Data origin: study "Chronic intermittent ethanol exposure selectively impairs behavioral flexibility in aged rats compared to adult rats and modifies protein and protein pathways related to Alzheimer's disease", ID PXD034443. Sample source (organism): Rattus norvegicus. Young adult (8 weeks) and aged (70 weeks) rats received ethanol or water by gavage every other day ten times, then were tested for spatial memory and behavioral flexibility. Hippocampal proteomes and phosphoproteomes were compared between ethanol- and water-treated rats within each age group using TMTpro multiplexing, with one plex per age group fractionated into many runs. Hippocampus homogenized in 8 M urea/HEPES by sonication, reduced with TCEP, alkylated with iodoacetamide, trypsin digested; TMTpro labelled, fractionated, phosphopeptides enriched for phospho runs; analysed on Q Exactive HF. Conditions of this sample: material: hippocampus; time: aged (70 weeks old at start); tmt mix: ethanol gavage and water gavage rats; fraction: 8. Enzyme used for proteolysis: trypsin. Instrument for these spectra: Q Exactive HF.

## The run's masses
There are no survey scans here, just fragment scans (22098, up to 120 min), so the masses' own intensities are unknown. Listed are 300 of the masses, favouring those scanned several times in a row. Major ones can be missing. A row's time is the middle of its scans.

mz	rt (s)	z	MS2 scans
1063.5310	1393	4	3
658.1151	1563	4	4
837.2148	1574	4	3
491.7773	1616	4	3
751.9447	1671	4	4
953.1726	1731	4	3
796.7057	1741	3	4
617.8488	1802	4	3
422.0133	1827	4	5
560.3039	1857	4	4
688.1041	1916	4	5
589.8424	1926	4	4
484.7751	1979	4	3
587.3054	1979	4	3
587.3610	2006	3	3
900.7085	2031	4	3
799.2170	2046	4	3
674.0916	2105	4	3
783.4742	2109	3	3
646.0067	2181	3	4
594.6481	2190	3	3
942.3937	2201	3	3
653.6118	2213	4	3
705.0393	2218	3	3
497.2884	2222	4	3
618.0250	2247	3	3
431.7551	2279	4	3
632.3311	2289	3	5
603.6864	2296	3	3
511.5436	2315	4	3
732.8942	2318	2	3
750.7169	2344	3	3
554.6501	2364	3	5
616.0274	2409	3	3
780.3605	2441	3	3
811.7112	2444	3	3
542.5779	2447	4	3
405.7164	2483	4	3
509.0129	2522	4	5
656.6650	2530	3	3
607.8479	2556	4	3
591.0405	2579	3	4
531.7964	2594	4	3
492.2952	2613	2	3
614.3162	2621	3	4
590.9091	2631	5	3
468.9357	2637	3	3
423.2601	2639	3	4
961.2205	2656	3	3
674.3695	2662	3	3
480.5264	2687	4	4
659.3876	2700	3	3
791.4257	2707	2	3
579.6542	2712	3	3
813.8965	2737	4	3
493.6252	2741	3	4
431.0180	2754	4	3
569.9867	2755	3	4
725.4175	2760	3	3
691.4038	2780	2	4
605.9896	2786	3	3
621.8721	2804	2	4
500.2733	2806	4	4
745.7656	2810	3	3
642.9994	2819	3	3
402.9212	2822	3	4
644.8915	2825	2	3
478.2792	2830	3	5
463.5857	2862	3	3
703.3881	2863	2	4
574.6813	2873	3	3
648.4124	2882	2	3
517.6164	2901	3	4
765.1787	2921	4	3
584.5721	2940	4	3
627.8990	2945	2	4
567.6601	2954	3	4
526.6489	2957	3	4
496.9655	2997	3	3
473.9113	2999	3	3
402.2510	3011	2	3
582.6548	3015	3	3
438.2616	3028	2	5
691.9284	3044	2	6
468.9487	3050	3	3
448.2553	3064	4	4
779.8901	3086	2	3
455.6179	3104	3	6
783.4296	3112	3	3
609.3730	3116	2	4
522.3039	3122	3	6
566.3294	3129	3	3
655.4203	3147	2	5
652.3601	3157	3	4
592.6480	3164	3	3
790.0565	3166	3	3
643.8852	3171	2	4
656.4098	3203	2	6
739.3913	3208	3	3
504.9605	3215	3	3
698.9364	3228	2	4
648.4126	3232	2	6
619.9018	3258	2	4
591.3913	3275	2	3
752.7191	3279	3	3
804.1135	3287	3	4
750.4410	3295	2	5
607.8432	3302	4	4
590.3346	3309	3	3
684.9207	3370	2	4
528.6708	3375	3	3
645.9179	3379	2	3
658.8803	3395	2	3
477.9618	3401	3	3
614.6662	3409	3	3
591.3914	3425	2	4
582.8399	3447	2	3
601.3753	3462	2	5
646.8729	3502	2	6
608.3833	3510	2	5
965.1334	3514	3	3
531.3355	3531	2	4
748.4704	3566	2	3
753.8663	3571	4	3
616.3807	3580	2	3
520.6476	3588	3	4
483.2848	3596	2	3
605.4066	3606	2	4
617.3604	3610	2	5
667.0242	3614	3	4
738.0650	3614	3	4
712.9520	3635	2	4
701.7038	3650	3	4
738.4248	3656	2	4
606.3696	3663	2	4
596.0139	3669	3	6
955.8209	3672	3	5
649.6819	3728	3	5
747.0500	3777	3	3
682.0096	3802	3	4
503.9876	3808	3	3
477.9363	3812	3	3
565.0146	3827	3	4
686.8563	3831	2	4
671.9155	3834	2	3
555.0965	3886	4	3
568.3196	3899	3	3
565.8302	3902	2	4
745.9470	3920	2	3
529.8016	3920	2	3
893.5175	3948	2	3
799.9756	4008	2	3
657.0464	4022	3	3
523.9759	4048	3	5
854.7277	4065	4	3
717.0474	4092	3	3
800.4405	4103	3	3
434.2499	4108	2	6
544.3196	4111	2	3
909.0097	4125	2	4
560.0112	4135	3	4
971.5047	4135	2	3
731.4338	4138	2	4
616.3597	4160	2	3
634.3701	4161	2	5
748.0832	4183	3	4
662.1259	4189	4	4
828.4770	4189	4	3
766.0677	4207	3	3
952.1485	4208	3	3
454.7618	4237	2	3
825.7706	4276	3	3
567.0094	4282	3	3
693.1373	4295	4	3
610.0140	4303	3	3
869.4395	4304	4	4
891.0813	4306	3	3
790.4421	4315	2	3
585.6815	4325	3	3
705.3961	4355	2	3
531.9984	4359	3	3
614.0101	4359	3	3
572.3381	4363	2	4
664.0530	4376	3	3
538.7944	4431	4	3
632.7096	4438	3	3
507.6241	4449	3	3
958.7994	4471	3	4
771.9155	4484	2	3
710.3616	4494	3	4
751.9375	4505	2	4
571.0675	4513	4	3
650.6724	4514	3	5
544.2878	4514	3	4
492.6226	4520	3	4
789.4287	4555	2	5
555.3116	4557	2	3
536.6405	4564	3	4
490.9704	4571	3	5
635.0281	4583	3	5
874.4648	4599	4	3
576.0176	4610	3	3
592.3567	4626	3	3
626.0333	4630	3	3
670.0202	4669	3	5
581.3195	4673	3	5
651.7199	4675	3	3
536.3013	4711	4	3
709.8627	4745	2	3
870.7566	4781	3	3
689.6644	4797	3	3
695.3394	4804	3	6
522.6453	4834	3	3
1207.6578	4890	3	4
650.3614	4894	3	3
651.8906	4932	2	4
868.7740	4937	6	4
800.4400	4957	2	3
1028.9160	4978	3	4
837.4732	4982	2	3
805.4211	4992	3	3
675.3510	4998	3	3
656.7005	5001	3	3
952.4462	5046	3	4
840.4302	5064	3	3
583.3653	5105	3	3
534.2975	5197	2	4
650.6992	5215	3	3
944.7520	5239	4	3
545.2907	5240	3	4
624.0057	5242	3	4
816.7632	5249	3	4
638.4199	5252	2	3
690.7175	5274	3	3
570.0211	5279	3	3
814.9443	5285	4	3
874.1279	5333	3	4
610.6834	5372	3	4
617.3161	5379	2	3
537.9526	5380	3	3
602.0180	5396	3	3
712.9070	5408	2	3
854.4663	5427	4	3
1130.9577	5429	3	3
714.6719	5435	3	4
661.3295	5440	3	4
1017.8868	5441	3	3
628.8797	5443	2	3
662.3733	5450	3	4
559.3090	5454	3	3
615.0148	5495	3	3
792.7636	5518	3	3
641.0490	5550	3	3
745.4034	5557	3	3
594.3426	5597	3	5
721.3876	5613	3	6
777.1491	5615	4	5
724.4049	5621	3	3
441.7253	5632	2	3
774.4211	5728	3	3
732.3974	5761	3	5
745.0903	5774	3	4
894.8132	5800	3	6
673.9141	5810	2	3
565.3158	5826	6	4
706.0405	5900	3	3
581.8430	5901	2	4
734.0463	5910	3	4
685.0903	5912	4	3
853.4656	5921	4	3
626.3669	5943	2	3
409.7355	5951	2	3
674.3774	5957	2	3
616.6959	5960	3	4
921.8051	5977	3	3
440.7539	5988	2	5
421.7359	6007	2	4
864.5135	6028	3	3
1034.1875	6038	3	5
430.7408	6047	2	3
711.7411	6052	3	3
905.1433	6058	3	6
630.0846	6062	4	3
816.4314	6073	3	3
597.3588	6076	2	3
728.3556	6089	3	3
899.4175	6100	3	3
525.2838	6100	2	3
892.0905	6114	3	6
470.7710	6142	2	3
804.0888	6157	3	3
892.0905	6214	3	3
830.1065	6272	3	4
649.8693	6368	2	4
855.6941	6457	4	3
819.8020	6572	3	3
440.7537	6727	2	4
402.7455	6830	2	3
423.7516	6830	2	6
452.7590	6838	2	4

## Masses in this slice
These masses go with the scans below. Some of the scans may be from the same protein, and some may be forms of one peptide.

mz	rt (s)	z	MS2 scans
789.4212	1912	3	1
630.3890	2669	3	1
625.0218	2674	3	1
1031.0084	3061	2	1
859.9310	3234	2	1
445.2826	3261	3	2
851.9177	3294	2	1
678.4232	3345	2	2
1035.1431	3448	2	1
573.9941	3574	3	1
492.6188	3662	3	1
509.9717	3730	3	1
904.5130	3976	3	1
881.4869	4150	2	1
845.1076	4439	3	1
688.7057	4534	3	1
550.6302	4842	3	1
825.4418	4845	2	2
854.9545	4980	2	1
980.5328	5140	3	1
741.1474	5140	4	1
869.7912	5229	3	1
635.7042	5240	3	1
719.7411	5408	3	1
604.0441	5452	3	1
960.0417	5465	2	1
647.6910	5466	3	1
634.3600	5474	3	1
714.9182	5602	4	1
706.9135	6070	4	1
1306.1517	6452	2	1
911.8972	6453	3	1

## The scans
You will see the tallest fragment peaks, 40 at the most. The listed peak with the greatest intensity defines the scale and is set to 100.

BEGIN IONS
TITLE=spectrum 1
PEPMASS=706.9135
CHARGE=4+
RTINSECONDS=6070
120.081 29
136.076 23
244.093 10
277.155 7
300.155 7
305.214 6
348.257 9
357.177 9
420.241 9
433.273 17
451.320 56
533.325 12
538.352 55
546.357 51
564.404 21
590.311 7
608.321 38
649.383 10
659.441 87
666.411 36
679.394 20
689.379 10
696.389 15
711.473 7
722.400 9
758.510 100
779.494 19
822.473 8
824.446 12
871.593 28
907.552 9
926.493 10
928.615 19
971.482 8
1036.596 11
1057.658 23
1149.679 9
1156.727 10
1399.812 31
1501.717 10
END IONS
Explained peaks:
136.08 → imm Y
244.09 → internal NE
277.16 → internal LY
300.16 → internal LGE
305.21 → whole tag
357.18 → internal NEL
433.27 → b1
451.32 → y1
538.35 → y2
546.36 → b2
649.38 → y3-NH3
659.44 → b3
666.41 → y3
758.51 → b4
779.49 → y4
871.59 → b5
907.55 → y5
928.62 → b6
1036.60 → y6
1057.66 → b7
1149.68 → y7
1156.73 → b8
1399.81 → b10
Peptide: (tmtpro)-QLLVLGEVNELYLEQLQSK(tmtpro), 0.99
From: Hamartin (Tsc1, Q9Z136)

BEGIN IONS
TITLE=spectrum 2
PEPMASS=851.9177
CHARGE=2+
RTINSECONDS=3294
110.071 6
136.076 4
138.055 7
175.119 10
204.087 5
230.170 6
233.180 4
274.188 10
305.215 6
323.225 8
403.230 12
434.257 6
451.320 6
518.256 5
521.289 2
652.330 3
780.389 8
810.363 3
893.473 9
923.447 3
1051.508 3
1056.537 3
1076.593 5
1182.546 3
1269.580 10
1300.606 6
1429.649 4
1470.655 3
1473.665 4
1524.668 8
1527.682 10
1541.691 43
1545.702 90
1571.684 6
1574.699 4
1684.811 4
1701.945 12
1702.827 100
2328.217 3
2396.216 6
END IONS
Explained peaks:
136.08 → imm Y
175.12 → y1
274.19 → y2
305.22 → whole tag
403.23 → y3
434.26 → b1
518.26 → y4
521.29 → b2
652.33 → b3
780.39 → b4
810.36 → y6
893.47 → b5
923.45 → y7
1051.51 → y8
1056.54 → b6
1182.55 → y9
1269.58 → y10
1300.61 → b8
1429.65 → b9
1702.83 → precursor
Peptide: (tmtpro)-ESMQLYEDEVR, 0.99
From: Synemin (Synm, G3V9G5)

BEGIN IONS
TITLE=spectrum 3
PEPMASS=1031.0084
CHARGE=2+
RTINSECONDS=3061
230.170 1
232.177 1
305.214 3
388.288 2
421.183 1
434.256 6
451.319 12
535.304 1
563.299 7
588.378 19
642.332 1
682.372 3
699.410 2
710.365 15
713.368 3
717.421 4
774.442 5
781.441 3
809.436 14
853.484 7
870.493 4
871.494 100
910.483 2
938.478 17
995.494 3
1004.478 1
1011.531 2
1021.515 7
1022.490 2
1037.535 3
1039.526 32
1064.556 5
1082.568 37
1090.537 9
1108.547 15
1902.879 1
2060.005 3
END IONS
Explained peaks:
305.21 → whole tag
421.18 → internal PGEH
434.26 → b1
451.32 → y1
535.30 → a2
563.30 → b2
588.38 → y2
682.37 → a3
699.41 → y3-H2O
710.37 → b3
717.42 → y3
774.44 → y4
781.44 → a4
809.44 → b4
853.48 → y5-H2O
871.49 → y5
910.48 → a5
938.48 → b5
1004.48 → y6-H2O
1011.53 → a6
1021.52 → b6-H2O
1022.49 → y6
1039.53 → b6
Peptide: (tmtpro)-EEFVETC(triox)PGEHK(tmtpro), 0.90
From: Microtubule-associated protein 2 (Map2, P15146)

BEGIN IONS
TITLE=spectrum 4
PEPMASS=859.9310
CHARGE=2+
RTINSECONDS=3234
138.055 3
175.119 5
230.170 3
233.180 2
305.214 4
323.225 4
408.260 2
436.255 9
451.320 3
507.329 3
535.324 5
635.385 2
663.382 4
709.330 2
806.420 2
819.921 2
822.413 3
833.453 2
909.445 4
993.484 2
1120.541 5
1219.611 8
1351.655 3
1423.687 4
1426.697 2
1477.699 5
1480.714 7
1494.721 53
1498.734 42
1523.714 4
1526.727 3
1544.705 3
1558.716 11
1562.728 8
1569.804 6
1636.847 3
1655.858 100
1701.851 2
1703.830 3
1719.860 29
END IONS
Explained peaks:
175.12 → y1
305.21 → whole tag
408.26 → a1
436.26 → b1
507.33 → a2
535.32 → b2
635.39 → a3
663.38 → b3
709.33 → y6
822.41 → y7
833.45 → b5-CH4SO
909.45 → y8
1120.54 → y10-CH4SO
1219.61 → y11-CH4SO
1526.73 → b11-H2O
Peptide: (tmtpro)-MVQM(ox)SIC(cam)SSLSR, 0.90
From: 3'(2'),5'-bisphosphate nucleotidase 1 (Bpnt1, Q9Z1N4)

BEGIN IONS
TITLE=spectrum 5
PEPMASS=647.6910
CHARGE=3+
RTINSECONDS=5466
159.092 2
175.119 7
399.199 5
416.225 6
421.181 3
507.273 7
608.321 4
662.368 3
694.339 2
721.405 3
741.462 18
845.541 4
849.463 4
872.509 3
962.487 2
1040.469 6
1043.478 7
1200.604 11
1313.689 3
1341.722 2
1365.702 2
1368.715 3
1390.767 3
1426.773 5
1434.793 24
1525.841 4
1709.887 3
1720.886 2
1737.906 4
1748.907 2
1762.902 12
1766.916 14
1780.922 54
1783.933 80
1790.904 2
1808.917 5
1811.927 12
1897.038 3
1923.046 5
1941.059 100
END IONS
Explained peaks:
175.12 → y1
399.20 → y4-NH3
416.23 → y4
507.27 → b2
608.32 → b3
721.41 → b4
741.46 → y7
849.46 → b5
962.49 → y9-NH3
1200.60 → b8
1313.69 → b9
1426.77 → b10
1434.79 → y13
1525.84 → b11
1941.06 → precursor
Peptide: (tmtpro)-SDTLQITDLLVPGSR + a sodium ion in place of a proton (+21.982 Da) (site open), 0.90
From: Microtubule-associated protein 2 (Map2, P15146)

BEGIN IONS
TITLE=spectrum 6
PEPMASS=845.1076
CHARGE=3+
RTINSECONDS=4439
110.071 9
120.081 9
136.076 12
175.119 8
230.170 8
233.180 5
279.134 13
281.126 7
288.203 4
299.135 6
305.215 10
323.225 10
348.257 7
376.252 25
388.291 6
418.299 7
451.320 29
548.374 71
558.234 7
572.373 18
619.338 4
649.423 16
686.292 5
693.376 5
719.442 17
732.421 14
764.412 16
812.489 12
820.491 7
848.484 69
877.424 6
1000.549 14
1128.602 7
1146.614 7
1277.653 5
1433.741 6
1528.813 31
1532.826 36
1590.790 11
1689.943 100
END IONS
Explained peaks:
120.08 → imm F
136.08 → imm Y
299.14 → internal PGGS
305.22 → whole tag
348.26 → a1
376.25 → b1
451.32 → y1
548.37 → y2
558.23 → internal PGGSMQ
572.37 → b3
649.42 → y3
719.44 → b4
812.49 → y4
820.49 → a5
848.48 → b5
1000.55 → y6
1128.60 → y7
1146.61 → b9
1277.65 → b10
1590.79 → b13
Peptide: (tmtpro)-APVFEPGGSMQQGMYTPK(tmtpro), 0.99
From: E3 ubiquitin-protein ligase (Ubr3, D4A7F0)

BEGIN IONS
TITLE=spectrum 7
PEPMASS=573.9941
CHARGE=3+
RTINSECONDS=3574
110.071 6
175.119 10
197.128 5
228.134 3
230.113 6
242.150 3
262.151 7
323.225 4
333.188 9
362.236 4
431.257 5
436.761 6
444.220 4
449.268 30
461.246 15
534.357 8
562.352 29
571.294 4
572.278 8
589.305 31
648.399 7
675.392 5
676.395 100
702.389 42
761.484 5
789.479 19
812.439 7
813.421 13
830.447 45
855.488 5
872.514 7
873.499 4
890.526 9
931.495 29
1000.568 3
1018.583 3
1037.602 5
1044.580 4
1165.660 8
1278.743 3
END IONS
Explained peaks:
175.12 → y1
228.13 → internal LN
230.11 → internal TQ
242.15 → internal QL
262.15 → y2
333.19 → y3
362.24 → b1
431.26 → b2-H2O
444.22 → y4-NH3
449.27 → b2
461.25 → y4
534.36 → a3
562.35 → b3
571.29 → y5-H2O
572.28 → y5-NH3
589.31 → y5
648.40 → a4
676.40 → b4
702.39 → y6
761.48 → a5
789.48 → b5
812.44 → y7-H2O
813.42 → y7-NH3
830.45 → y7
872.51 → b6-H2O
873.50 → b6-NH3
890.53 → b6
931.50 → y8
1000.57 → b7-H2O
1018.58 → b7
1044.58 → y9
Peptide: (tmtpro)-GSLNLTQLQQASR, 0.99
From: Huntingtin interacting protein 1 (Hip1, A0ABK0LGQ7)

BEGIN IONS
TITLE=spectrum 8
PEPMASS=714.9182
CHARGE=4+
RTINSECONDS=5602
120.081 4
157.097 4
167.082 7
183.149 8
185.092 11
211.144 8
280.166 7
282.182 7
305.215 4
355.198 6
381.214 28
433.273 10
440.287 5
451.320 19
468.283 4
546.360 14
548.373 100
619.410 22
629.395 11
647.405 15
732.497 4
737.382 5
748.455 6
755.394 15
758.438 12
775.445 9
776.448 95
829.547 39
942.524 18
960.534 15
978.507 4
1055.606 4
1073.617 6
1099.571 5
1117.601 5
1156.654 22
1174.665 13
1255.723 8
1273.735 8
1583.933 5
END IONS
Explained peaks:
157.10 → internal PS-CO
167.08 → internal PS-H2O
183.15 → internal PL-CO
185.09 → internal PS
211.14 → internal PL
282.18 → internal PLA
305.22 → whole tag
355.20 → internal PSIG
433.27 → b1
451.32 → y1
468.28 → internal PSIGL
546.36 → b2
548.37 → y2
619.41 → y3
629.40 → b3-H2O
647.41 → b3
732.50 → y4
748.46 → a4
758.44 → b4-H2O
776.45 → b4
829.55 → y5
942.52 → b6-H2O
960.53 → b6
1055.61 → b7-H2O
1073.62 → b7
1156.65 → b8-H2O
1174.67 → b8
1255.72 → b9-H2O
1273.74 → b9
1583.93 → y13
Peptide: (tmtpro)-QITEPSITVPSIGLSAEPLAPK(tmtpro), 0.99
From: Microtubule-associated protein 2 (Map2, P15146)

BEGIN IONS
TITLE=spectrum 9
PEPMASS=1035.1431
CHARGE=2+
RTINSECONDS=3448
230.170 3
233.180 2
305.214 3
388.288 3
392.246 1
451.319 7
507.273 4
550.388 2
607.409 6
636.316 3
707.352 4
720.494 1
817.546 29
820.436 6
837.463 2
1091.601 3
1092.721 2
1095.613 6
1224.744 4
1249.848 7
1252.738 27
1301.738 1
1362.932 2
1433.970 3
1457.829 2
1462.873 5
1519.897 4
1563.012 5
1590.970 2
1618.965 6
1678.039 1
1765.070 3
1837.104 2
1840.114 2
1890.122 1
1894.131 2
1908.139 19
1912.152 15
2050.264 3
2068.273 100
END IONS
Explained peaks:
305.21 → whole tag
392.25 → b1
451.32 → y1
507.27 → b2
550.39 → y2
607.41 → y3
636.32 → b3
707.35 → b4
720.49 → y4
817.55 → y5
820.44 → b5
1224.74 → a6
1249.85 → y6
1252.74 → b6
1362.93 → y7
1433.97 → y8
1462.87 → b8
1519.90 → b9
1563.01 → y9
1590.97 → a10
1618.97 → b10
1678.04 → y10
Peptide: (tmtpro)-SDEALK(tmtpro)PLGVK(tmtpro), 0.99
From: Fatty acid synthase (Fasn, P12785)

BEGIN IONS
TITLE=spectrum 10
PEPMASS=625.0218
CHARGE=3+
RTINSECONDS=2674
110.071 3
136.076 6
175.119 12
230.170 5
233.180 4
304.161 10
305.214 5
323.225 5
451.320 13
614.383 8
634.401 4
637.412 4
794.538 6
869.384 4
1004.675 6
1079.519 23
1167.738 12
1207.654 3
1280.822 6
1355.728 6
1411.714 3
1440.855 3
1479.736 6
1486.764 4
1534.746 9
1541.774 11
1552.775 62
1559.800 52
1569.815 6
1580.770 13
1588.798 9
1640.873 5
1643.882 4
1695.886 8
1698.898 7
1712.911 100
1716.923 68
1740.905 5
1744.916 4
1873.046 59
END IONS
Explained peaks:
136.08 → imm Y
175.12 → y1
304.16 → y2
305.21 → whole tag
794.54 → b2
869.38 → y6
1004.68 → b4
1079.52 → y8
1167.74 → b5
1280.82 → b6
1440.86 → b7
1873.05 → precursor
Peptide: (tmtpro)-GK(tmtpro)PLYIC(cam)EER, 0.99
From: E3 ubiquitin-protein ligase (Ubr3, D4A7F0)

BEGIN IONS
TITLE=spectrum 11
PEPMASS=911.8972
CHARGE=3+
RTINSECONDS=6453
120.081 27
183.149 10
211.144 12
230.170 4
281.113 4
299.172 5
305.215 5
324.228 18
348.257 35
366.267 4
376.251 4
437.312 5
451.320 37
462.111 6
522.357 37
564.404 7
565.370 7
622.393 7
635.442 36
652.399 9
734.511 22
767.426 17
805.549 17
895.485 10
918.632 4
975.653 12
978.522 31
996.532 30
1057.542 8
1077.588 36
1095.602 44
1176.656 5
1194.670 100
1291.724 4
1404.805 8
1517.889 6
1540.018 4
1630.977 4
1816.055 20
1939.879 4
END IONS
Explained peaks:
183.15 → internal PI-CO
211.14 → internal PI
299.17 → internal LQG
305.22 → whole tag
324.23 → internal PIL
348.26 → a1
376.25 → b1
437.31 → internal PILL
451.32 → y1
522.36 → y2
565.37 → internal PILLQ
622.39 → internal PILLQG
635.44 → y3
652.40 → b3
734.51 → y4
767.43 → b4
805.55 → y5
895.49 → b5
918.63 → y6
975.65 → y7
978.52 → b6-H2O
996.53 → b6
1077.59 → b7-H2O
1095.60 → b7
1176.66 → b8-H2O
1194.67 → b8
1291.72 → b9
1404.81 → b10
1517.89 → b11
1540.02 → y12
1630.98 → b12
1816.06 → b14
Peptide: (tmtpro)-AYLDQTVVPILLQGLAVLAK(tmtpro), 0.99
From: Protein dpy-30 homolog (Dpy30, Q8K3E7)

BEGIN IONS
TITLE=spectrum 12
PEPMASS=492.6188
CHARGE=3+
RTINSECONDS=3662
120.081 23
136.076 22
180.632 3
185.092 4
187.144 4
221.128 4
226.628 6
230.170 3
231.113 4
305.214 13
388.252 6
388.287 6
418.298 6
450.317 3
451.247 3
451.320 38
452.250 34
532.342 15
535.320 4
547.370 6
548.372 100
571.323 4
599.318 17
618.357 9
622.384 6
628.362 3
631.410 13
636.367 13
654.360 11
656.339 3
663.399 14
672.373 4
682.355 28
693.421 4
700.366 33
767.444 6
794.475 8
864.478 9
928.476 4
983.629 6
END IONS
Explained peaks:
120.08 → imm F
305.21 → whole tag
451.32 → y1
452.25 → b1
535.32 → b2-CH4SO
548.37 → y2
571.32 → a2
599.32 → b2
636.37 → b3-CH4SO
663.40 → y3
672.37 → a3
682.36 → b3-H2O
700.37 → b3
864.48 → b5-CH4SO
928.48 → b5
Peptide: (tmtpro)-M(ox)FTIDPK(tmtpro), 0.99
From: Microtubule-associated protein 2 (Map2, P15146)
Apparently also in the isolation window: (tmtpro)-INVYYNEAAGNK(tmtpro) (4+, m/z 491.77): b2 532.34, y3 622.38, b3 631.41, y4 693.42, b4 794.48

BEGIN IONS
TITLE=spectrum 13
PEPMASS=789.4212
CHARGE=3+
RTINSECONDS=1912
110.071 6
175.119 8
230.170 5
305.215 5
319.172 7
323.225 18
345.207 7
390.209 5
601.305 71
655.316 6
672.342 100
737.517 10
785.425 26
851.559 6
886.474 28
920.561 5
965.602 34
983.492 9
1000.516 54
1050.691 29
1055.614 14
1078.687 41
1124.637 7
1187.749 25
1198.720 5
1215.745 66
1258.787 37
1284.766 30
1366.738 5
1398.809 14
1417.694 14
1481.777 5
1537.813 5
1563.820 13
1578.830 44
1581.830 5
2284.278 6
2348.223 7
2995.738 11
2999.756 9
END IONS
Explained peaks:
110.07 → imm H
175.12 → y1
305.22 → whole tag
319.17 → y3
390.21 → y4
601.31 → y6
655.32 → y7-NH3
672.34 → y7
737.52 → b1
785.43 → y8
851.56 → b2
886.47 → y9
965.60 → b3
983.49 → y10-NH3
1000.52 → y10
1050.69 → a4
1078.69 → b4
1187.75 → a5
1198.72 → b5-NH3
1215.75 → b5
1366.74 → b6
1563.82 → b8-H2O
1581.83 → b8
Peptide: (tmtpro)-K(tmtpro)NNIHC(triox)NTIAPNAGSR, 0.90
From: Peroxisomal multifunctional enzyme type 2 (Hsd17b4, P97852)

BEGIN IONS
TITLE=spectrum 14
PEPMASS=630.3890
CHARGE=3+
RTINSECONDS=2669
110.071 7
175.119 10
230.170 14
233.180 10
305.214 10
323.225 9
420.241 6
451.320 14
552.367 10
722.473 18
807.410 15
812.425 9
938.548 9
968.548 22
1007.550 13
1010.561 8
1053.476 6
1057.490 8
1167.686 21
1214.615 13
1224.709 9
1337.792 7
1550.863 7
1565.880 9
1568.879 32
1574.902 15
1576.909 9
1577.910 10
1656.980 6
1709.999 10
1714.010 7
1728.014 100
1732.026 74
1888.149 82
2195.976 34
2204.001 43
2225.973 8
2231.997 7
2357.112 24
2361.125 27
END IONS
Explained peaks:
305.21 → whole tag
420.24 → b1
451.32 → y1
552.37 → y2
722.47 → y4
938.55 → y6
1167.69 → b5
1224.71 → b6
1337.79 → b7
Peptide: (tmtpro)-DK(tmtpro)VTDGITK(tmtpro), 0.90
From: Microtubule-associated protein 2 (Map2, P15146)

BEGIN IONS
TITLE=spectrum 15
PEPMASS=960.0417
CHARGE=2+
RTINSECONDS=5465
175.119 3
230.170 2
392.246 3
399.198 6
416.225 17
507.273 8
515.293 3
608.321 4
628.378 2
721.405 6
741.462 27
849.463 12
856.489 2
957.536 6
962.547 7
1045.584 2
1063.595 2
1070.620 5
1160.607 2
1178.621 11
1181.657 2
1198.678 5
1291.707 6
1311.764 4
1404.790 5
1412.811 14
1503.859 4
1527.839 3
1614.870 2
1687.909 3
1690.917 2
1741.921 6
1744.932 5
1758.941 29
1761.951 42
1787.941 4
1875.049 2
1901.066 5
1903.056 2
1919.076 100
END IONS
Relative to scan 5, the neutral mass is about 21.98 Da lighter. Shared peaks include scan 5's b2, b3, b4, b5, y1, y4 and y7. Shifted by that mass: scan 5's b8 to 1178.62, b9 to 1291.71, b10 to 1404.79, b11 to 1503.86, y13 to 1412.81.
Explained peaks:
175.12 → y1
392.25 → b1
399.20 → y4-NH3
416.23 → y4
507.27 → b2
515.29 → y5
608.32 → b3
628.38 → y6
721.41 → b4
741.46 → y7
849.46 → b5
856.49 → y8
957.54 → y9
962.55 → b6
1045.58 → b7-H2O
1063.60 → b7
1070.62 → y10
1160.61 → b8-H2O
1178.62 → b8
1181.66 → y11-NH3
1198.68 → y11
1291.71 → b9
1311.76 → y12
1404.79 → b10
1412.81 → y13
1503.86 → b11
1527.84 → y14
1919.08 → precursor
Peptide: (tmtpro)-SDTLQITDLLVPGSR, 0.99
From: Microtubule-associated protein 2 (Map2, P15146)

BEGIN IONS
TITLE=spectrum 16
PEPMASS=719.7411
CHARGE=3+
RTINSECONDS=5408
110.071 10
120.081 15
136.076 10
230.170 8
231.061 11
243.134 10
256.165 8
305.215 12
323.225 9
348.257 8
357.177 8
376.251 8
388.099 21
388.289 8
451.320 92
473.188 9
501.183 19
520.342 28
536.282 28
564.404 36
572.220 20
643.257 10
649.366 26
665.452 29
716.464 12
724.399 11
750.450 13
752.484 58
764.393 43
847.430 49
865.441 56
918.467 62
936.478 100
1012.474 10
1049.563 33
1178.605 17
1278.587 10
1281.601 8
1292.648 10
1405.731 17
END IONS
Explained peaks:
243.13 → internal LE
305.22 → whole tag
348.26 → a1
357.18 → internal LEN
376.25 → b1
451.32 → y1
536.28 → b2
564.40 → y2
649.37 → b3
665.45 → y3
752.48 → y4
764.39 → b4
847.43 → b5-H2O
865.44 → b5
918.47 → b6-H2O
936.48 → b6
1049.56 → b7
1178.61 → b8
1292.65 → b9
1405.73 → b10
Peptide: (tmtpro)-AC(cam)IDTALENLSTLK(tmtpro), 0.99
From: Fatty acid synthase (Fasn, P12785)

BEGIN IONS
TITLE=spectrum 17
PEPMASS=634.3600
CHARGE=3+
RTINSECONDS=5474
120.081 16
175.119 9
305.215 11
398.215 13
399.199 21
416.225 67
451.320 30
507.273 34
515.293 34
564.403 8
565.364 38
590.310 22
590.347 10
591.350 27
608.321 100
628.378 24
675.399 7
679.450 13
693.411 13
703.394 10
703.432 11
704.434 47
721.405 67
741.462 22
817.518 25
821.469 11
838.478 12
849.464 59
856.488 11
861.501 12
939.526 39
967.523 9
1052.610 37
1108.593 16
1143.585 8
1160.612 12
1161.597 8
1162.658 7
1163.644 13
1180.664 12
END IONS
Compared with scan 15, the neutral mass is about 18.01 Da lighter. Shared peaks include scan 15's b4, b5, y1, y4, y5, y6, y7 and y8. Moved by the same mass: that scan's b8 to 1160.61, y9 to 939.53, y10 to 1052.61, y11 to 1180.66.
Explained peaks:
175.12 → y1
305.22 → whole tag
398.22 → y4-H2O
399.20 → y4-NH3
416.23 → y4
507.27 → b2
515.29 → y5
590.31 → b3-H2O
608.32 → b3
628.38 → y6
693.41 → a4
703.39 → b4-H2O
721.41 → b4
741.46 → y7
821.47 → a5
838.48 → y8-H2O
849.46 → b5
856.49 → y8
939.53 → y9
1052.61 → y10
1143.59 → b8-NH3
1160.61 → b8
1162.66 → y11-H2O
1163.64 → y11-NH3
1180.66 → y11
Peptide: (tmtpro)-SDTLQIT(-h2o)DLLVPGSR, 0.70; else (tmtpro)-SDTLQITD(-h2o)LLVPGSR, 0.20
From: Microtubule-associated protein 2 (Map2, P15146)

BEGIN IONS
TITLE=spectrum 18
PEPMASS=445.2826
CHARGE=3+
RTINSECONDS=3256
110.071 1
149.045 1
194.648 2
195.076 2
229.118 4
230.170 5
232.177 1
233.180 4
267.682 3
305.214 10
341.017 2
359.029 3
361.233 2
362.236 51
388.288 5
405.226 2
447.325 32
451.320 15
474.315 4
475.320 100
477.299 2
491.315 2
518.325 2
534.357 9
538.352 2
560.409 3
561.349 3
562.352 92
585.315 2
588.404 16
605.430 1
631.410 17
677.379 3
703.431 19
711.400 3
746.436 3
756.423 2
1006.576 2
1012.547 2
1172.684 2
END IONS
Explained peaks:
229.12 → internal ID
267.68 → y2^2
305.21 → whole tag
362.24 → b1
447.33 → a2
451.32 → y1
475.32 → b2
534.36 → y2
560.41 → a3
588.40 → b3
631.41 → y3
703.43 → b4
746.44 → y4
Peptide: (tmtpro)-GIIDPT(-h2o)K(tmtpro), 0.90
From: 60 kDa heat shock protein, mitochondrial (Hspd1, P63039)

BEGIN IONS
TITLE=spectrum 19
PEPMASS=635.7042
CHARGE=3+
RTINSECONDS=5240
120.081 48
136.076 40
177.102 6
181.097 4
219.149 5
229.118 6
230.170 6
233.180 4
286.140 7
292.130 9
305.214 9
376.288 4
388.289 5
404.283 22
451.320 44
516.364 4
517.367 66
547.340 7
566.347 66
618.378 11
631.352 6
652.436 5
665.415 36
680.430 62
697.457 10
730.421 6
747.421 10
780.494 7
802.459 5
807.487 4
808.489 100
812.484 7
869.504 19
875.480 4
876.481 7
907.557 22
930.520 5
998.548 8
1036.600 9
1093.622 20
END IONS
Explained peaks:
120.08 → imm F
136.08 → imm Y
229.12 → internal VE
286.14 → internal VEG
292.13 → internal YQ
305.21 → whole tag
376.29 → a1
404.28 → b1
451.32 → y1
517.37 → b2
566.35 → y2
652.44 → a3
665.42 → y3
680.43 → b3
780.49 → a4
808.49 → b4
812.48 → y4
869.50 → y5
907.56 → b5
998.55 → y6
1036.60 → b6
1093.62 → b7
Peptide: (tmtpro)-VLYQVEGFVDK(tmtpro), 0.99
From: Unconventional myosin-Ib (Myo1b, Q05096)

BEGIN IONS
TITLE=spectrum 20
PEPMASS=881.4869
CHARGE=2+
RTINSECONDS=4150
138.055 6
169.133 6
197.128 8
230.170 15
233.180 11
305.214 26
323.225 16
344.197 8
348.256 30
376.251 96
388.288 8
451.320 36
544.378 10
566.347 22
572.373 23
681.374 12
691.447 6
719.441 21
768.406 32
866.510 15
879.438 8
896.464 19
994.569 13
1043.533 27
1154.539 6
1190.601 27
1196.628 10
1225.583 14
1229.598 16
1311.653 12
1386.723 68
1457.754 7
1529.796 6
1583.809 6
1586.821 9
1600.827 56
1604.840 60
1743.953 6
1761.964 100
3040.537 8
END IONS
Explained peaks:
169.13 → internal PV-CO
197.13 → internal PV
305.21 → whole tag
344.20 → internal PVF
348.26 → a1
376.25 → b1
451.32 → y1
544.38 → a3
566.35 → y2
572.37 → b3
681.37 → y3
691.45 → a4
719.44 → b4
768.41 → y4
866.51 → b5
879.44 → y5-NH3
896.46 → y5
994.57 → b6
1043.53 → y6
1190.60 → y7
1196.63 → b8
1311.65 → b9
1386.72 → y9
1761.96 → precursor
Peptide: (tmtpro)-APVFFQSDDK(tmtpro), 0.99
From: Microtubule-associated protein 2 (Map2, P15146)

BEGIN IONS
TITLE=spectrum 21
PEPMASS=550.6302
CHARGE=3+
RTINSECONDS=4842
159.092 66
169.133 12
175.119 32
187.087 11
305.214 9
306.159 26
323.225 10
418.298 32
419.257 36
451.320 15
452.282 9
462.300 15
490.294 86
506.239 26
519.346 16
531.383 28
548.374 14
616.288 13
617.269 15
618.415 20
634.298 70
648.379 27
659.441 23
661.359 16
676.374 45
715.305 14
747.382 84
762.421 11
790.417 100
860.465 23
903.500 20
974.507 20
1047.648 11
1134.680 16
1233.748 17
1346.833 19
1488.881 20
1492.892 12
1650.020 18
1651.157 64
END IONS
Explained peaks:
159.09 → imm W
175.12 → y1
305.21 → whole tag
306.16 → y2
419.26 → b1
462.30 → a2
490.29 → b2
506.24 → y4
616.29 → y5-H2O
617.27 → y5-NH3
634.30 → y5
648.38 → a3
676.37 → b3
747.38 → y6
762.42 → a4
790.42 → b4
860.47 → y7
903.50 → b5
974.51 → y8
Peptide: (tmtpro)-NAWNIIQAEMR, 0.99
From: Tetraspanin-9 (Tspan9, A6ILZ1)

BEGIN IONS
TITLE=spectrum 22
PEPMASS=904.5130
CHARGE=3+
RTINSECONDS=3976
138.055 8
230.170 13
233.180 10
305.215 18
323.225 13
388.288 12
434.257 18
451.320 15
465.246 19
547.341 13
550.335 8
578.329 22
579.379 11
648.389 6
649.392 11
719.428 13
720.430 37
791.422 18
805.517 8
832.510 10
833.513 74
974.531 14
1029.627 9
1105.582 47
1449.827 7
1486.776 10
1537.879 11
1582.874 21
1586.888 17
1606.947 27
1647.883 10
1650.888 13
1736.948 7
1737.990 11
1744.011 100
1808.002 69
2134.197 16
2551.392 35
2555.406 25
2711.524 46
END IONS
Explained peaks:
305.22 → whole tag
451.32 → y1
465.25 → b1
550.34 → a2
578.33 → b2
579.38 → y2
974.53 → b6
1105.58 → y7
1537.88 → y8
1606.95 → b9
1737.99 → y10
2134.20 → y14
2711.52 → precursor
Peptide: (tmtpro)-C(cam)IPALDSLK(tmtpro)PANEDQK(tmtpro), 0.90
From: 60 kDa heat shock protein, mitochondrial (Hspd1, P63039)

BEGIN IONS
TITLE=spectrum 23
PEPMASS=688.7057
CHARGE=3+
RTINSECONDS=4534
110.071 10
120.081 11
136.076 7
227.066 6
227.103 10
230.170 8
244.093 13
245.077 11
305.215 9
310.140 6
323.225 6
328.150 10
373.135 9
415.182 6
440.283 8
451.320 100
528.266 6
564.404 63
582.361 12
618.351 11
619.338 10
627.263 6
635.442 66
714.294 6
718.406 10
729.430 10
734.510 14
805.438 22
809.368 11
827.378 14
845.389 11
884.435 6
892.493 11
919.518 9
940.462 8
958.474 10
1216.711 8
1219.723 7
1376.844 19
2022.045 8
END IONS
Explained peaks:
227.07 → internal DE-H2O
227.10 → internal PE
244.09 → internal QD
245.08 → internal DE
305.22 → whole tag
310.14 → internal PET-H2O
328.15 → internal PET
373.14 → internal QDE
415.18 → b4
451.32 → y1
528.27 → internal PETSL
564.40 → y2
627.26 → b6-H2O
635.44 → y3
714.29 → b7-H2O
734.51 → y4
827.38 → b8-H2O
845.39 → b8
940.46 → b9-H2O
958.47 → b9
1219.72 → y8
Peptide: ETSPETSLIQDEVALK(tmtpro), 0.90
From: Microtubule-associated protein 2 (Map2, P15146)

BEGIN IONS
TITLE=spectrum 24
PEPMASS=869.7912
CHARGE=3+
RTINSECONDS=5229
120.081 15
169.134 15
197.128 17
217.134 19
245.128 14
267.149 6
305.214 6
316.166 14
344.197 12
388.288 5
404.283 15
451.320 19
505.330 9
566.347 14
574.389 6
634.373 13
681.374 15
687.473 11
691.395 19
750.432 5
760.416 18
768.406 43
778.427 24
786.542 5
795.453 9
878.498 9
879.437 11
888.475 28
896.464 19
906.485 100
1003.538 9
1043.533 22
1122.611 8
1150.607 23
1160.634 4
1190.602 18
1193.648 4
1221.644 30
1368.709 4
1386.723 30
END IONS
Relative to scan 20, the neutral mass is about 845.39 Da heavier. Recurring here: that scan's y1, y2, y3, y4, y5, y6, y7 and y9. Moved by the same mass: that scan's b1 to 1221.64 (b9 here).
Explained peaks:
120.08 → imm F
169.13 → internal PV-CO
197.13 → internal PV
217.13 → internal PF-CO
245.13 → internal PF
305.21 → whole tag
316.17 → internal PFA
344.20 → internal PVF
404.28 → b1
451.32 → y1
505.33 → b2
566.35 → y2
634.37 → b3
681.37 → y3
691.40 → b4
750.43 → a5
760.42 → b5-H2O
768.41 → y4
778.43 → b5
879.44 → y5-NH3
888.48 → b6-H2O
896.46 → y5
906.49 → b6
1003.54 → b7
1043.53 → y6
1122.61 → a8
1150.61 → b8
1190.60 → y7
1193.65 → a9
1221.64 → b9
1368.71 → y9-H2O
1386.72 → y9
Peptide: (tmtpro)-VTEGSQPFAPVFFQSDDK(tmtpro), 0.99
From: Microtubule-associated protein 2 (Map2, P15146)

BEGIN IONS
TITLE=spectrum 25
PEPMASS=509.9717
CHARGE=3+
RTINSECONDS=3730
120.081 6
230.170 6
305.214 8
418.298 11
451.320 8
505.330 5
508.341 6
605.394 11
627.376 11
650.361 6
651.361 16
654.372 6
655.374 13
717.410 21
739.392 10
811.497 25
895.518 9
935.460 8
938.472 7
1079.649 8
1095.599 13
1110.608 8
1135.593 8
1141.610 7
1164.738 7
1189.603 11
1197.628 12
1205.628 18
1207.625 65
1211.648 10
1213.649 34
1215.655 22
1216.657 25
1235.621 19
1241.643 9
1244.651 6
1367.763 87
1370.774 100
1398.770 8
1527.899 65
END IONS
Explained peaks:
305.21 → whole tag
418.30 → b1
451.32 → y1
505.33 → b2
508.34 → y2
605.39 → y3
739.39 → b4
1110.61 → y8
1527.90 → precursor
Peptide: (tmtpro)-LSPDAIPGK(tmtpro), carrying a sodium ion in place of a proton (+21.982 Da) at an undetermined site, 0.40
From: Fatty acid synthase (Fasn, P12785), if the peptide is right

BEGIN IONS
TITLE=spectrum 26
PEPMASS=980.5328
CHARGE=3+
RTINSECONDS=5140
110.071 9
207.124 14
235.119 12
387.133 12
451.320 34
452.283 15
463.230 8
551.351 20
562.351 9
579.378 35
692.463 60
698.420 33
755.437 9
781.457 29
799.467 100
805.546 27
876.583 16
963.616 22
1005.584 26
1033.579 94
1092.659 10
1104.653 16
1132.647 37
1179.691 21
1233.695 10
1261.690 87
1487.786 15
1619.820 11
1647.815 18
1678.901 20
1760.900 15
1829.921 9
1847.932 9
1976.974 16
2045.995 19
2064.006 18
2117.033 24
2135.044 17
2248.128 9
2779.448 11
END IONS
Explained peaks:
110.07 → imm H
207.12 → internal PH-CO
235.12 → internal PH
387.13 → internal PEC(cam)
451.32 → y1
452.28 → b1
463.23 → internal PHVE
551.35 → b2
562.35 → y2-NH3
579.38 → y2
692.46 → y3
698.42 → b3
781.46 → b4-H2O
799.47 → b4
805.55 → y4
876.58 → y5
963.62 → y6
1005.58 → a6
1033.58 → b6
1092.66 → y7
1104.65 → a7
1132.65 → b7
1179.69 → y8
1233.70 → a8
1261.69 → b8
1487.79 → b10
1619.82 → a11
1647.82 → b11
1678.90 → y12
1760.90 → b12
1829.92 → b13-H2O
1847.93 → b13
1976.97 → b14
2046.00 → b15-H2O
2064.01 → b15
2117.03 → b16-H2O
2135.04 → b16
2248.13 → b17
Peptide: (tmtpro)-FVFTPHVEPEC(cam)LSESAILQK(tmtpro), 0.99
From: Fatty acid synthase (Fasn, P12785)

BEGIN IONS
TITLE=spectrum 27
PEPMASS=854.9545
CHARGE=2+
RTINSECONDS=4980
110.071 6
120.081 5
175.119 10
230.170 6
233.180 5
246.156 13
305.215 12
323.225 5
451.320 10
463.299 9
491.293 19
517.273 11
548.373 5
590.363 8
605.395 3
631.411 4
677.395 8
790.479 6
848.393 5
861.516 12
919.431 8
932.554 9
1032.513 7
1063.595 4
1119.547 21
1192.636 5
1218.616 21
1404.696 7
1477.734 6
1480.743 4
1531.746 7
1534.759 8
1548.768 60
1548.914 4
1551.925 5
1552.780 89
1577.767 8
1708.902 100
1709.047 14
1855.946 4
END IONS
Explained peaks:
175.12 → y1
246.16 → y2
305.22 → whole tag
463.30 → a1
491.29 → b1
517.27 → y5
590.36 → b2
677.40 → b3
790.48 → b4
848.39 → y8
861.52 → b5
919.43 → y9
932.55 → b6
1032.51 → y10
1063.60 → b7
1119.55 → y11
1192.64 → b8
1218.62 → y12
1708.90 → precursor
Peptide: (tmtpro)-WVSLAAMEAAEAR, 0.99
From: ubiquitinyl hydrolase 1 (Otulin, B0BMY6)

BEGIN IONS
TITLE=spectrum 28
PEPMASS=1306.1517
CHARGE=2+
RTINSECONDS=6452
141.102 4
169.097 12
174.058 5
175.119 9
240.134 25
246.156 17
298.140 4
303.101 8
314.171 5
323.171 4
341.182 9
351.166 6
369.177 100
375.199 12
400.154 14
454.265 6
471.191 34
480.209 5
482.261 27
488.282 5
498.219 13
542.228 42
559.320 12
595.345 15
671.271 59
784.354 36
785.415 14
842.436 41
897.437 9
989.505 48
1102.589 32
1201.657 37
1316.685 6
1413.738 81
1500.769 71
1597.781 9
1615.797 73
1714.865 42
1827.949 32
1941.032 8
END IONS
Explained peaks:
141.10 → internal PA-CO
169.10 → internal PA
174.06 → b1
175.12 → y1
240.13 → internal PAA
246.16 → y2
298.14 → internal EPA
303.10 → b2
314.17 → internal AEI
369.18 → internal EPAA
375.20 → y3
400.15 → b3
471.19 → b4
482.26 → internal PAAEI
488.28 → y4
542.23 → b5
559.32 → y5
595.35 → internal PAAEIL
671.27 → b6
784.35 → b7
785.42 → y7
842.44 → y8
897.44 → b8
989.51 → y9
1102.59 → y10
1201.66 → y11
1316.69 → y12
1413.74 → y13
1500.77 → y14
1597.78 → y15-H2O
1615.80 → y15
1714.87 → y16
1827.95 → y17
1941.03 → y18
Peptide: (ac)-MEPAAEILVDSPDVIFGPEAIEAR, 0.99
From: Inositol-3-phosphate synthase 1 (Isyna1, Q6AYK3)

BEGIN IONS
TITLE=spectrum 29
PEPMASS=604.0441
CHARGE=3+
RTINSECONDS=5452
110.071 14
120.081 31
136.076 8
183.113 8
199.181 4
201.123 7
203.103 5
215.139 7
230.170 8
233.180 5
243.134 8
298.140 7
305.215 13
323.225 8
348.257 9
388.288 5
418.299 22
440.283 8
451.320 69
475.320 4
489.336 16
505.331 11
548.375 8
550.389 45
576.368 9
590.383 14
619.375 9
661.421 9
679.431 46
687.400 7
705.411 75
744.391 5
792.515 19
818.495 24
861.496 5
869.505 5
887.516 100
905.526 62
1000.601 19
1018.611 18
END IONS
Explained peaks:
183.11 → internal LS-H2O
201.12 → internal LS
215.14 → internal IE-CO
243.13 → internal IE
305.22 → whole tag
418.30 → b1
451.32 → y1
489.34 → b2
550.39 → y2
590.38 → b3
661.42 → y3-H2O
679.43 → y3
687.40 → b4-H2O
705.41 → b4
792.52 → y4
818.50 → b5
887.52 → b6-H2O
905.53 → b6
1000.60 → b7-H2O
1018.61 → b7
Peptide: (tmtpro)-LATDLSLIEVK(tmtpro), 0.99
From: Microtubule-associated protein 2 (Map2, P15146)

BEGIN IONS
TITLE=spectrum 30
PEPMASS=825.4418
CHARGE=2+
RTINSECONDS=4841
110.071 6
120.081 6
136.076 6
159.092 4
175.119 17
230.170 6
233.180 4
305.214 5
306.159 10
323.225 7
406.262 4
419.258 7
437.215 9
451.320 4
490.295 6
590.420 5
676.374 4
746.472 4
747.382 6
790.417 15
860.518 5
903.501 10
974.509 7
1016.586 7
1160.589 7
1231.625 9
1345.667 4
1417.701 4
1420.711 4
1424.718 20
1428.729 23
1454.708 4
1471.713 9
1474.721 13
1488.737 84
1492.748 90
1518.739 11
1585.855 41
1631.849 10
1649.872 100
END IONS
The same neutral mass as scan 21, in a different charge state and at about the same time. Recurring here: that scan's b2, b3, b4, b5, y1, y2, y6 and y8.
Explained peaks:
159.09 → imm W
175.12 → y1
305.21 → whole tag
306.16 → y2
419.26 → b1
490.30 → b2
676.37 → b3
747.38 → y6
790.42 → b4
903.50 → b5
974.51 → y8
1016.59 → b6
1160.59 → y9
1231.63 → y10
1649.87 → precursor
Peptide: (tmtpro)-NAWNIIQAEMR, 0.99
From: Tetraspanin-9 (Tspan9, A6ILZ1)

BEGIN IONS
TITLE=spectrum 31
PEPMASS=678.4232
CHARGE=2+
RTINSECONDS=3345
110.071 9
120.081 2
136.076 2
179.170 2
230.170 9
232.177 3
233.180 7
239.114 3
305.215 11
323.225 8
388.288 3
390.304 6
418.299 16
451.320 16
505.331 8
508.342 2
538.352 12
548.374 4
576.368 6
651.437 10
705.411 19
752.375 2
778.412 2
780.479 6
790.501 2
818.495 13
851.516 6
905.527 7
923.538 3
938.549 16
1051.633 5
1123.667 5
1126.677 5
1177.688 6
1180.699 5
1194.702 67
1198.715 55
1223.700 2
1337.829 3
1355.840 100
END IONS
Explained peaks:
305.22 → whole tag
390.30 → a1
418.30 → b1
451.32 → y1
505.33 → b2
538.35 → y2
548.37 → a3
576.37 → b3
651.44 → y3
705.41 → b4
780.48 → y4
790.50 → a5
818.50 → b5
851.52 → y5
905.53 → b6
938.55 → y6
1355.84 → precursor
Peptide: (tmtpro)-LSAELSK(tmtpro), 0.99
From: Reticulon-4 (Rtn4, Q9JK11)

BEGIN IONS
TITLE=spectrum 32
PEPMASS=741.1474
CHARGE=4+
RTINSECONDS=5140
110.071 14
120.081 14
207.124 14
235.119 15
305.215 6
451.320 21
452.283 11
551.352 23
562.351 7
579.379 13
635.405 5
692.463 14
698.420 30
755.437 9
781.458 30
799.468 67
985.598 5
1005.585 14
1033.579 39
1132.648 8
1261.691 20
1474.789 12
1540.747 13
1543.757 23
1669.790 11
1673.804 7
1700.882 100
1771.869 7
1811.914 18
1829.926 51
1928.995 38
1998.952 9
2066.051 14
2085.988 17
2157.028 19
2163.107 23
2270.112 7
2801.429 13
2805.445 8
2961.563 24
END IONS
Relative to scan 26, the neutral mass is about 21.98 Da heavier. Shared peaks include scan 26's b3, b4, b6, b7, b8, y1, y2 and y3. Shifted by that mass: that scan's b14 to 1998.95, b15 to 2085.99, b16 to 2157.03, b17 to 2270.11, y12 to 1700.88.
Explained peaks:
110.07 → imm H
120.08 → imm F
207.12 → internal PH-CO
235.12 → internal PH
305.22 → whole tag
451.32 → y1
452.28 → b1
551.35 → b2
562.35 → y2-NH3
579.38 → y2
692.46 → y3
698.42 → b3
781.46 → b4-H2O
799.47 → b4
1005.59 → a6
1033.58 → b6
1132.65 → b7
1261.69 → b8
1474.79 → y10
1700.88 → y12
1811.91 → y13-H2O
1829.93 → y13
1929.00 → y14
1998.95 → b14
2066.05 → y15
2085.99 → b15
2157.03 → b16
2163.11 → y16
2270.11 → b17
2961.56 → precursor
Peptide: (tmtpro)-FVFTPHVEPEC(cam)LSESAILQK(tmtpro) with a sodium ion in place of a proton (+21.982 Da) (unlocalised), 0.90
From: Fatty acid synthase (Fasn, P12785)

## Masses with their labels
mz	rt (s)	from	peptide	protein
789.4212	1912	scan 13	(tmtpro)-K(tmtpro)NNIHC(triox)NTIAPNAGSR	Hsd17b4
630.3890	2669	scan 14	(tmtpro)-DK(tmtpro)VTDGITK(tmtpro)	Map2
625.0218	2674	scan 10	(tmtpro)-GK(tmtpro)PLYIC(cam)EER	Ubr3
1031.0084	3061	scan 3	(tmtpro)-EEFVETC(triox)PGEHK(tmtpro)	Map2
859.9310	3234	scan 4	(tmtpro)-MVQM(ox)SIC(cam)SSLSR	Bpnt1
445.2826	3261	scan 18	(tmtpro)-GIIDPT(-h2o)K(tmtpro)	Hspd1
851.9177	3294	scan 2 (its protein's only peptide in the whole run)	(tmtpro)-ESMQLYEDEVR	Synm (rests on one peptide)
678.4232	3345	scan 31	(tmtpro)-LSAELSK(tmtpro)	Rtn4
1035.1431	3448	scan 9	(tmtpro)-SDEALK(tmtpro)PLGVK(tmtpro)	Fasn
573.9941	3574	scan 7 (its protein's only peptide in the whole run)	(tmtpro)-GSLNLTQLQQASR	Hip1 (rests on one peptide)
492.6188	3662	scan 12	(tmtpro)-M(ox)FTIDPK(tmtpro)	Map2
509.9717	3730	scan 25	(tmtpro)-LSPDAIPGK(tmtpro) with a sodium ion in place of a proton (+21.982 Da) (unlocalised) (only a guess)	Fasn, if the peptide is right
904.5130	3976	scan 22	(tmtpro)-C(cam)IPALDSLK(tmtpro)PANEDQK(tmtpro)	Hspd1
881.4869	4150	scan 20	(tmtpro)-APVFFQSDDK(tmtpro)	Map2
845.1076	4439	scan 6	(tmtpro)-APVFEPGGSMQQGMYTPK(tmtpro)	Ubr3
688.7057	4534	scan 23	ETSPETSLIQDEVALK(tmtpro)	Map2
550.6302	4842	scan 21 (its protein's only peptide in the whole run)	(tmtpro)-NAWNIIQAEMR	Tspan9 (rests on one peptide)
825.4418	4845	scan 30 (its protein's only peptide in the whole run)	(tmtpro)-NAWNIIQAEMR	Tspan9 (rests on one peptide)
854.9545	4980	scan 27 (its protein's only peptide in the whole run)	(tmtpro)-WVSLAAMEAAEAR	Otulin (rests on one peptide)
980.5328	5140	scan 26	(tmtpro)-FVFTPHVEPEC(cam)LSESAILQK(tmtpro)	Fasn
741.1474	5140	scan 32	(tmtpro)-FVFTPHVEPEC(cam)LSESAILQK(tmtpro) + a sodium ion in place of a proton (+21.982 Da) (site open)	Fasn
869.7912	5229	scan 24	(tmtpro)-VTEGSQPFAPVFFQSDDK(tmtpro)	Map2
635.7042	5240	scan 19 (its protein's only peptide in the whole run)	(tmtpro)-VLYQVEGFVDK(tmtpro)	Myo1b (rests on one peptide)
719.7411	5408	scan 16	(tmtpro)-AC(cam)IDTALENLSTLK(tmtpro)	Fasn
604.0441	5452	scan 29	(tmtpro)-LATDLSLIEVK(tmtpro)	Map2
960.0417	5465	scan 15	(tmtpro)-SDTLQITDLLVPGSR	Map2
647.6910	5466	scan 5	(tmtpro)-SDTLQITDLLVPGSR plus a sodium ion in place of a proton (+21.982 Da), site not determined	Map2
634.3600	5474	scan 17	(tmtpro)-SDTLQIT(-h2o)DLLVPGSR (site uncertain)	Map2
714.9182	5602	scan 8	(tmtpro)-QITEPSITVPSIGLSAEPLAPK(tmtpro)	Map2
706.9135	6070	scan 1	(tmtpro)-QLLVLGEVNELYLEQLQSK(tmtpro)	Tsc1
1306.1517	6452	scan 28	(ac)-MEPAAEILVDSPDVIFGPEAIEAR	Isyna1
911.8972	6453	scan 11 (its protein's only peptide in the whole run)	(tmtpro)-AYLDQTVVPILLQGLAVLAK(tmtpro)	Dpy30 (rests on one peptide)

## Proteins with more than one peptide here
- Scans 3, 5, 8, 12, 14, 15, 17, 20, 23, 24 and 29: 9 peptides of Microtubule-associated protein 2 (Map2, P15146). These scans cover residues 239-260, 334-351, 662-668, 911-921, 1160-1175, 1259-1285 and 1532-1540 of its 1861 residues.
- Scans 6 and 10: 2 peptides of E3 ubiquitin-protein ligase (Ubr3, D4A7F0). These scans cover residues 835-852 and 1850-1859 of its 1886 residues.
- Scans 9, 16, 26 and 32: 3 peptides of Fatty acid synthase (Fasn, P12785). These scans cover residues 523-533, 1118-1137 and 1221-1234 of its 2505 residues. Scan 25 may belong here too.
- Scans 18 and 22: 2 peptides of 60 kDa heat shock protein, mitochondrial (Hspd1, P63039). These scans cover residues 447-462 and 517-523 of its 573 residues.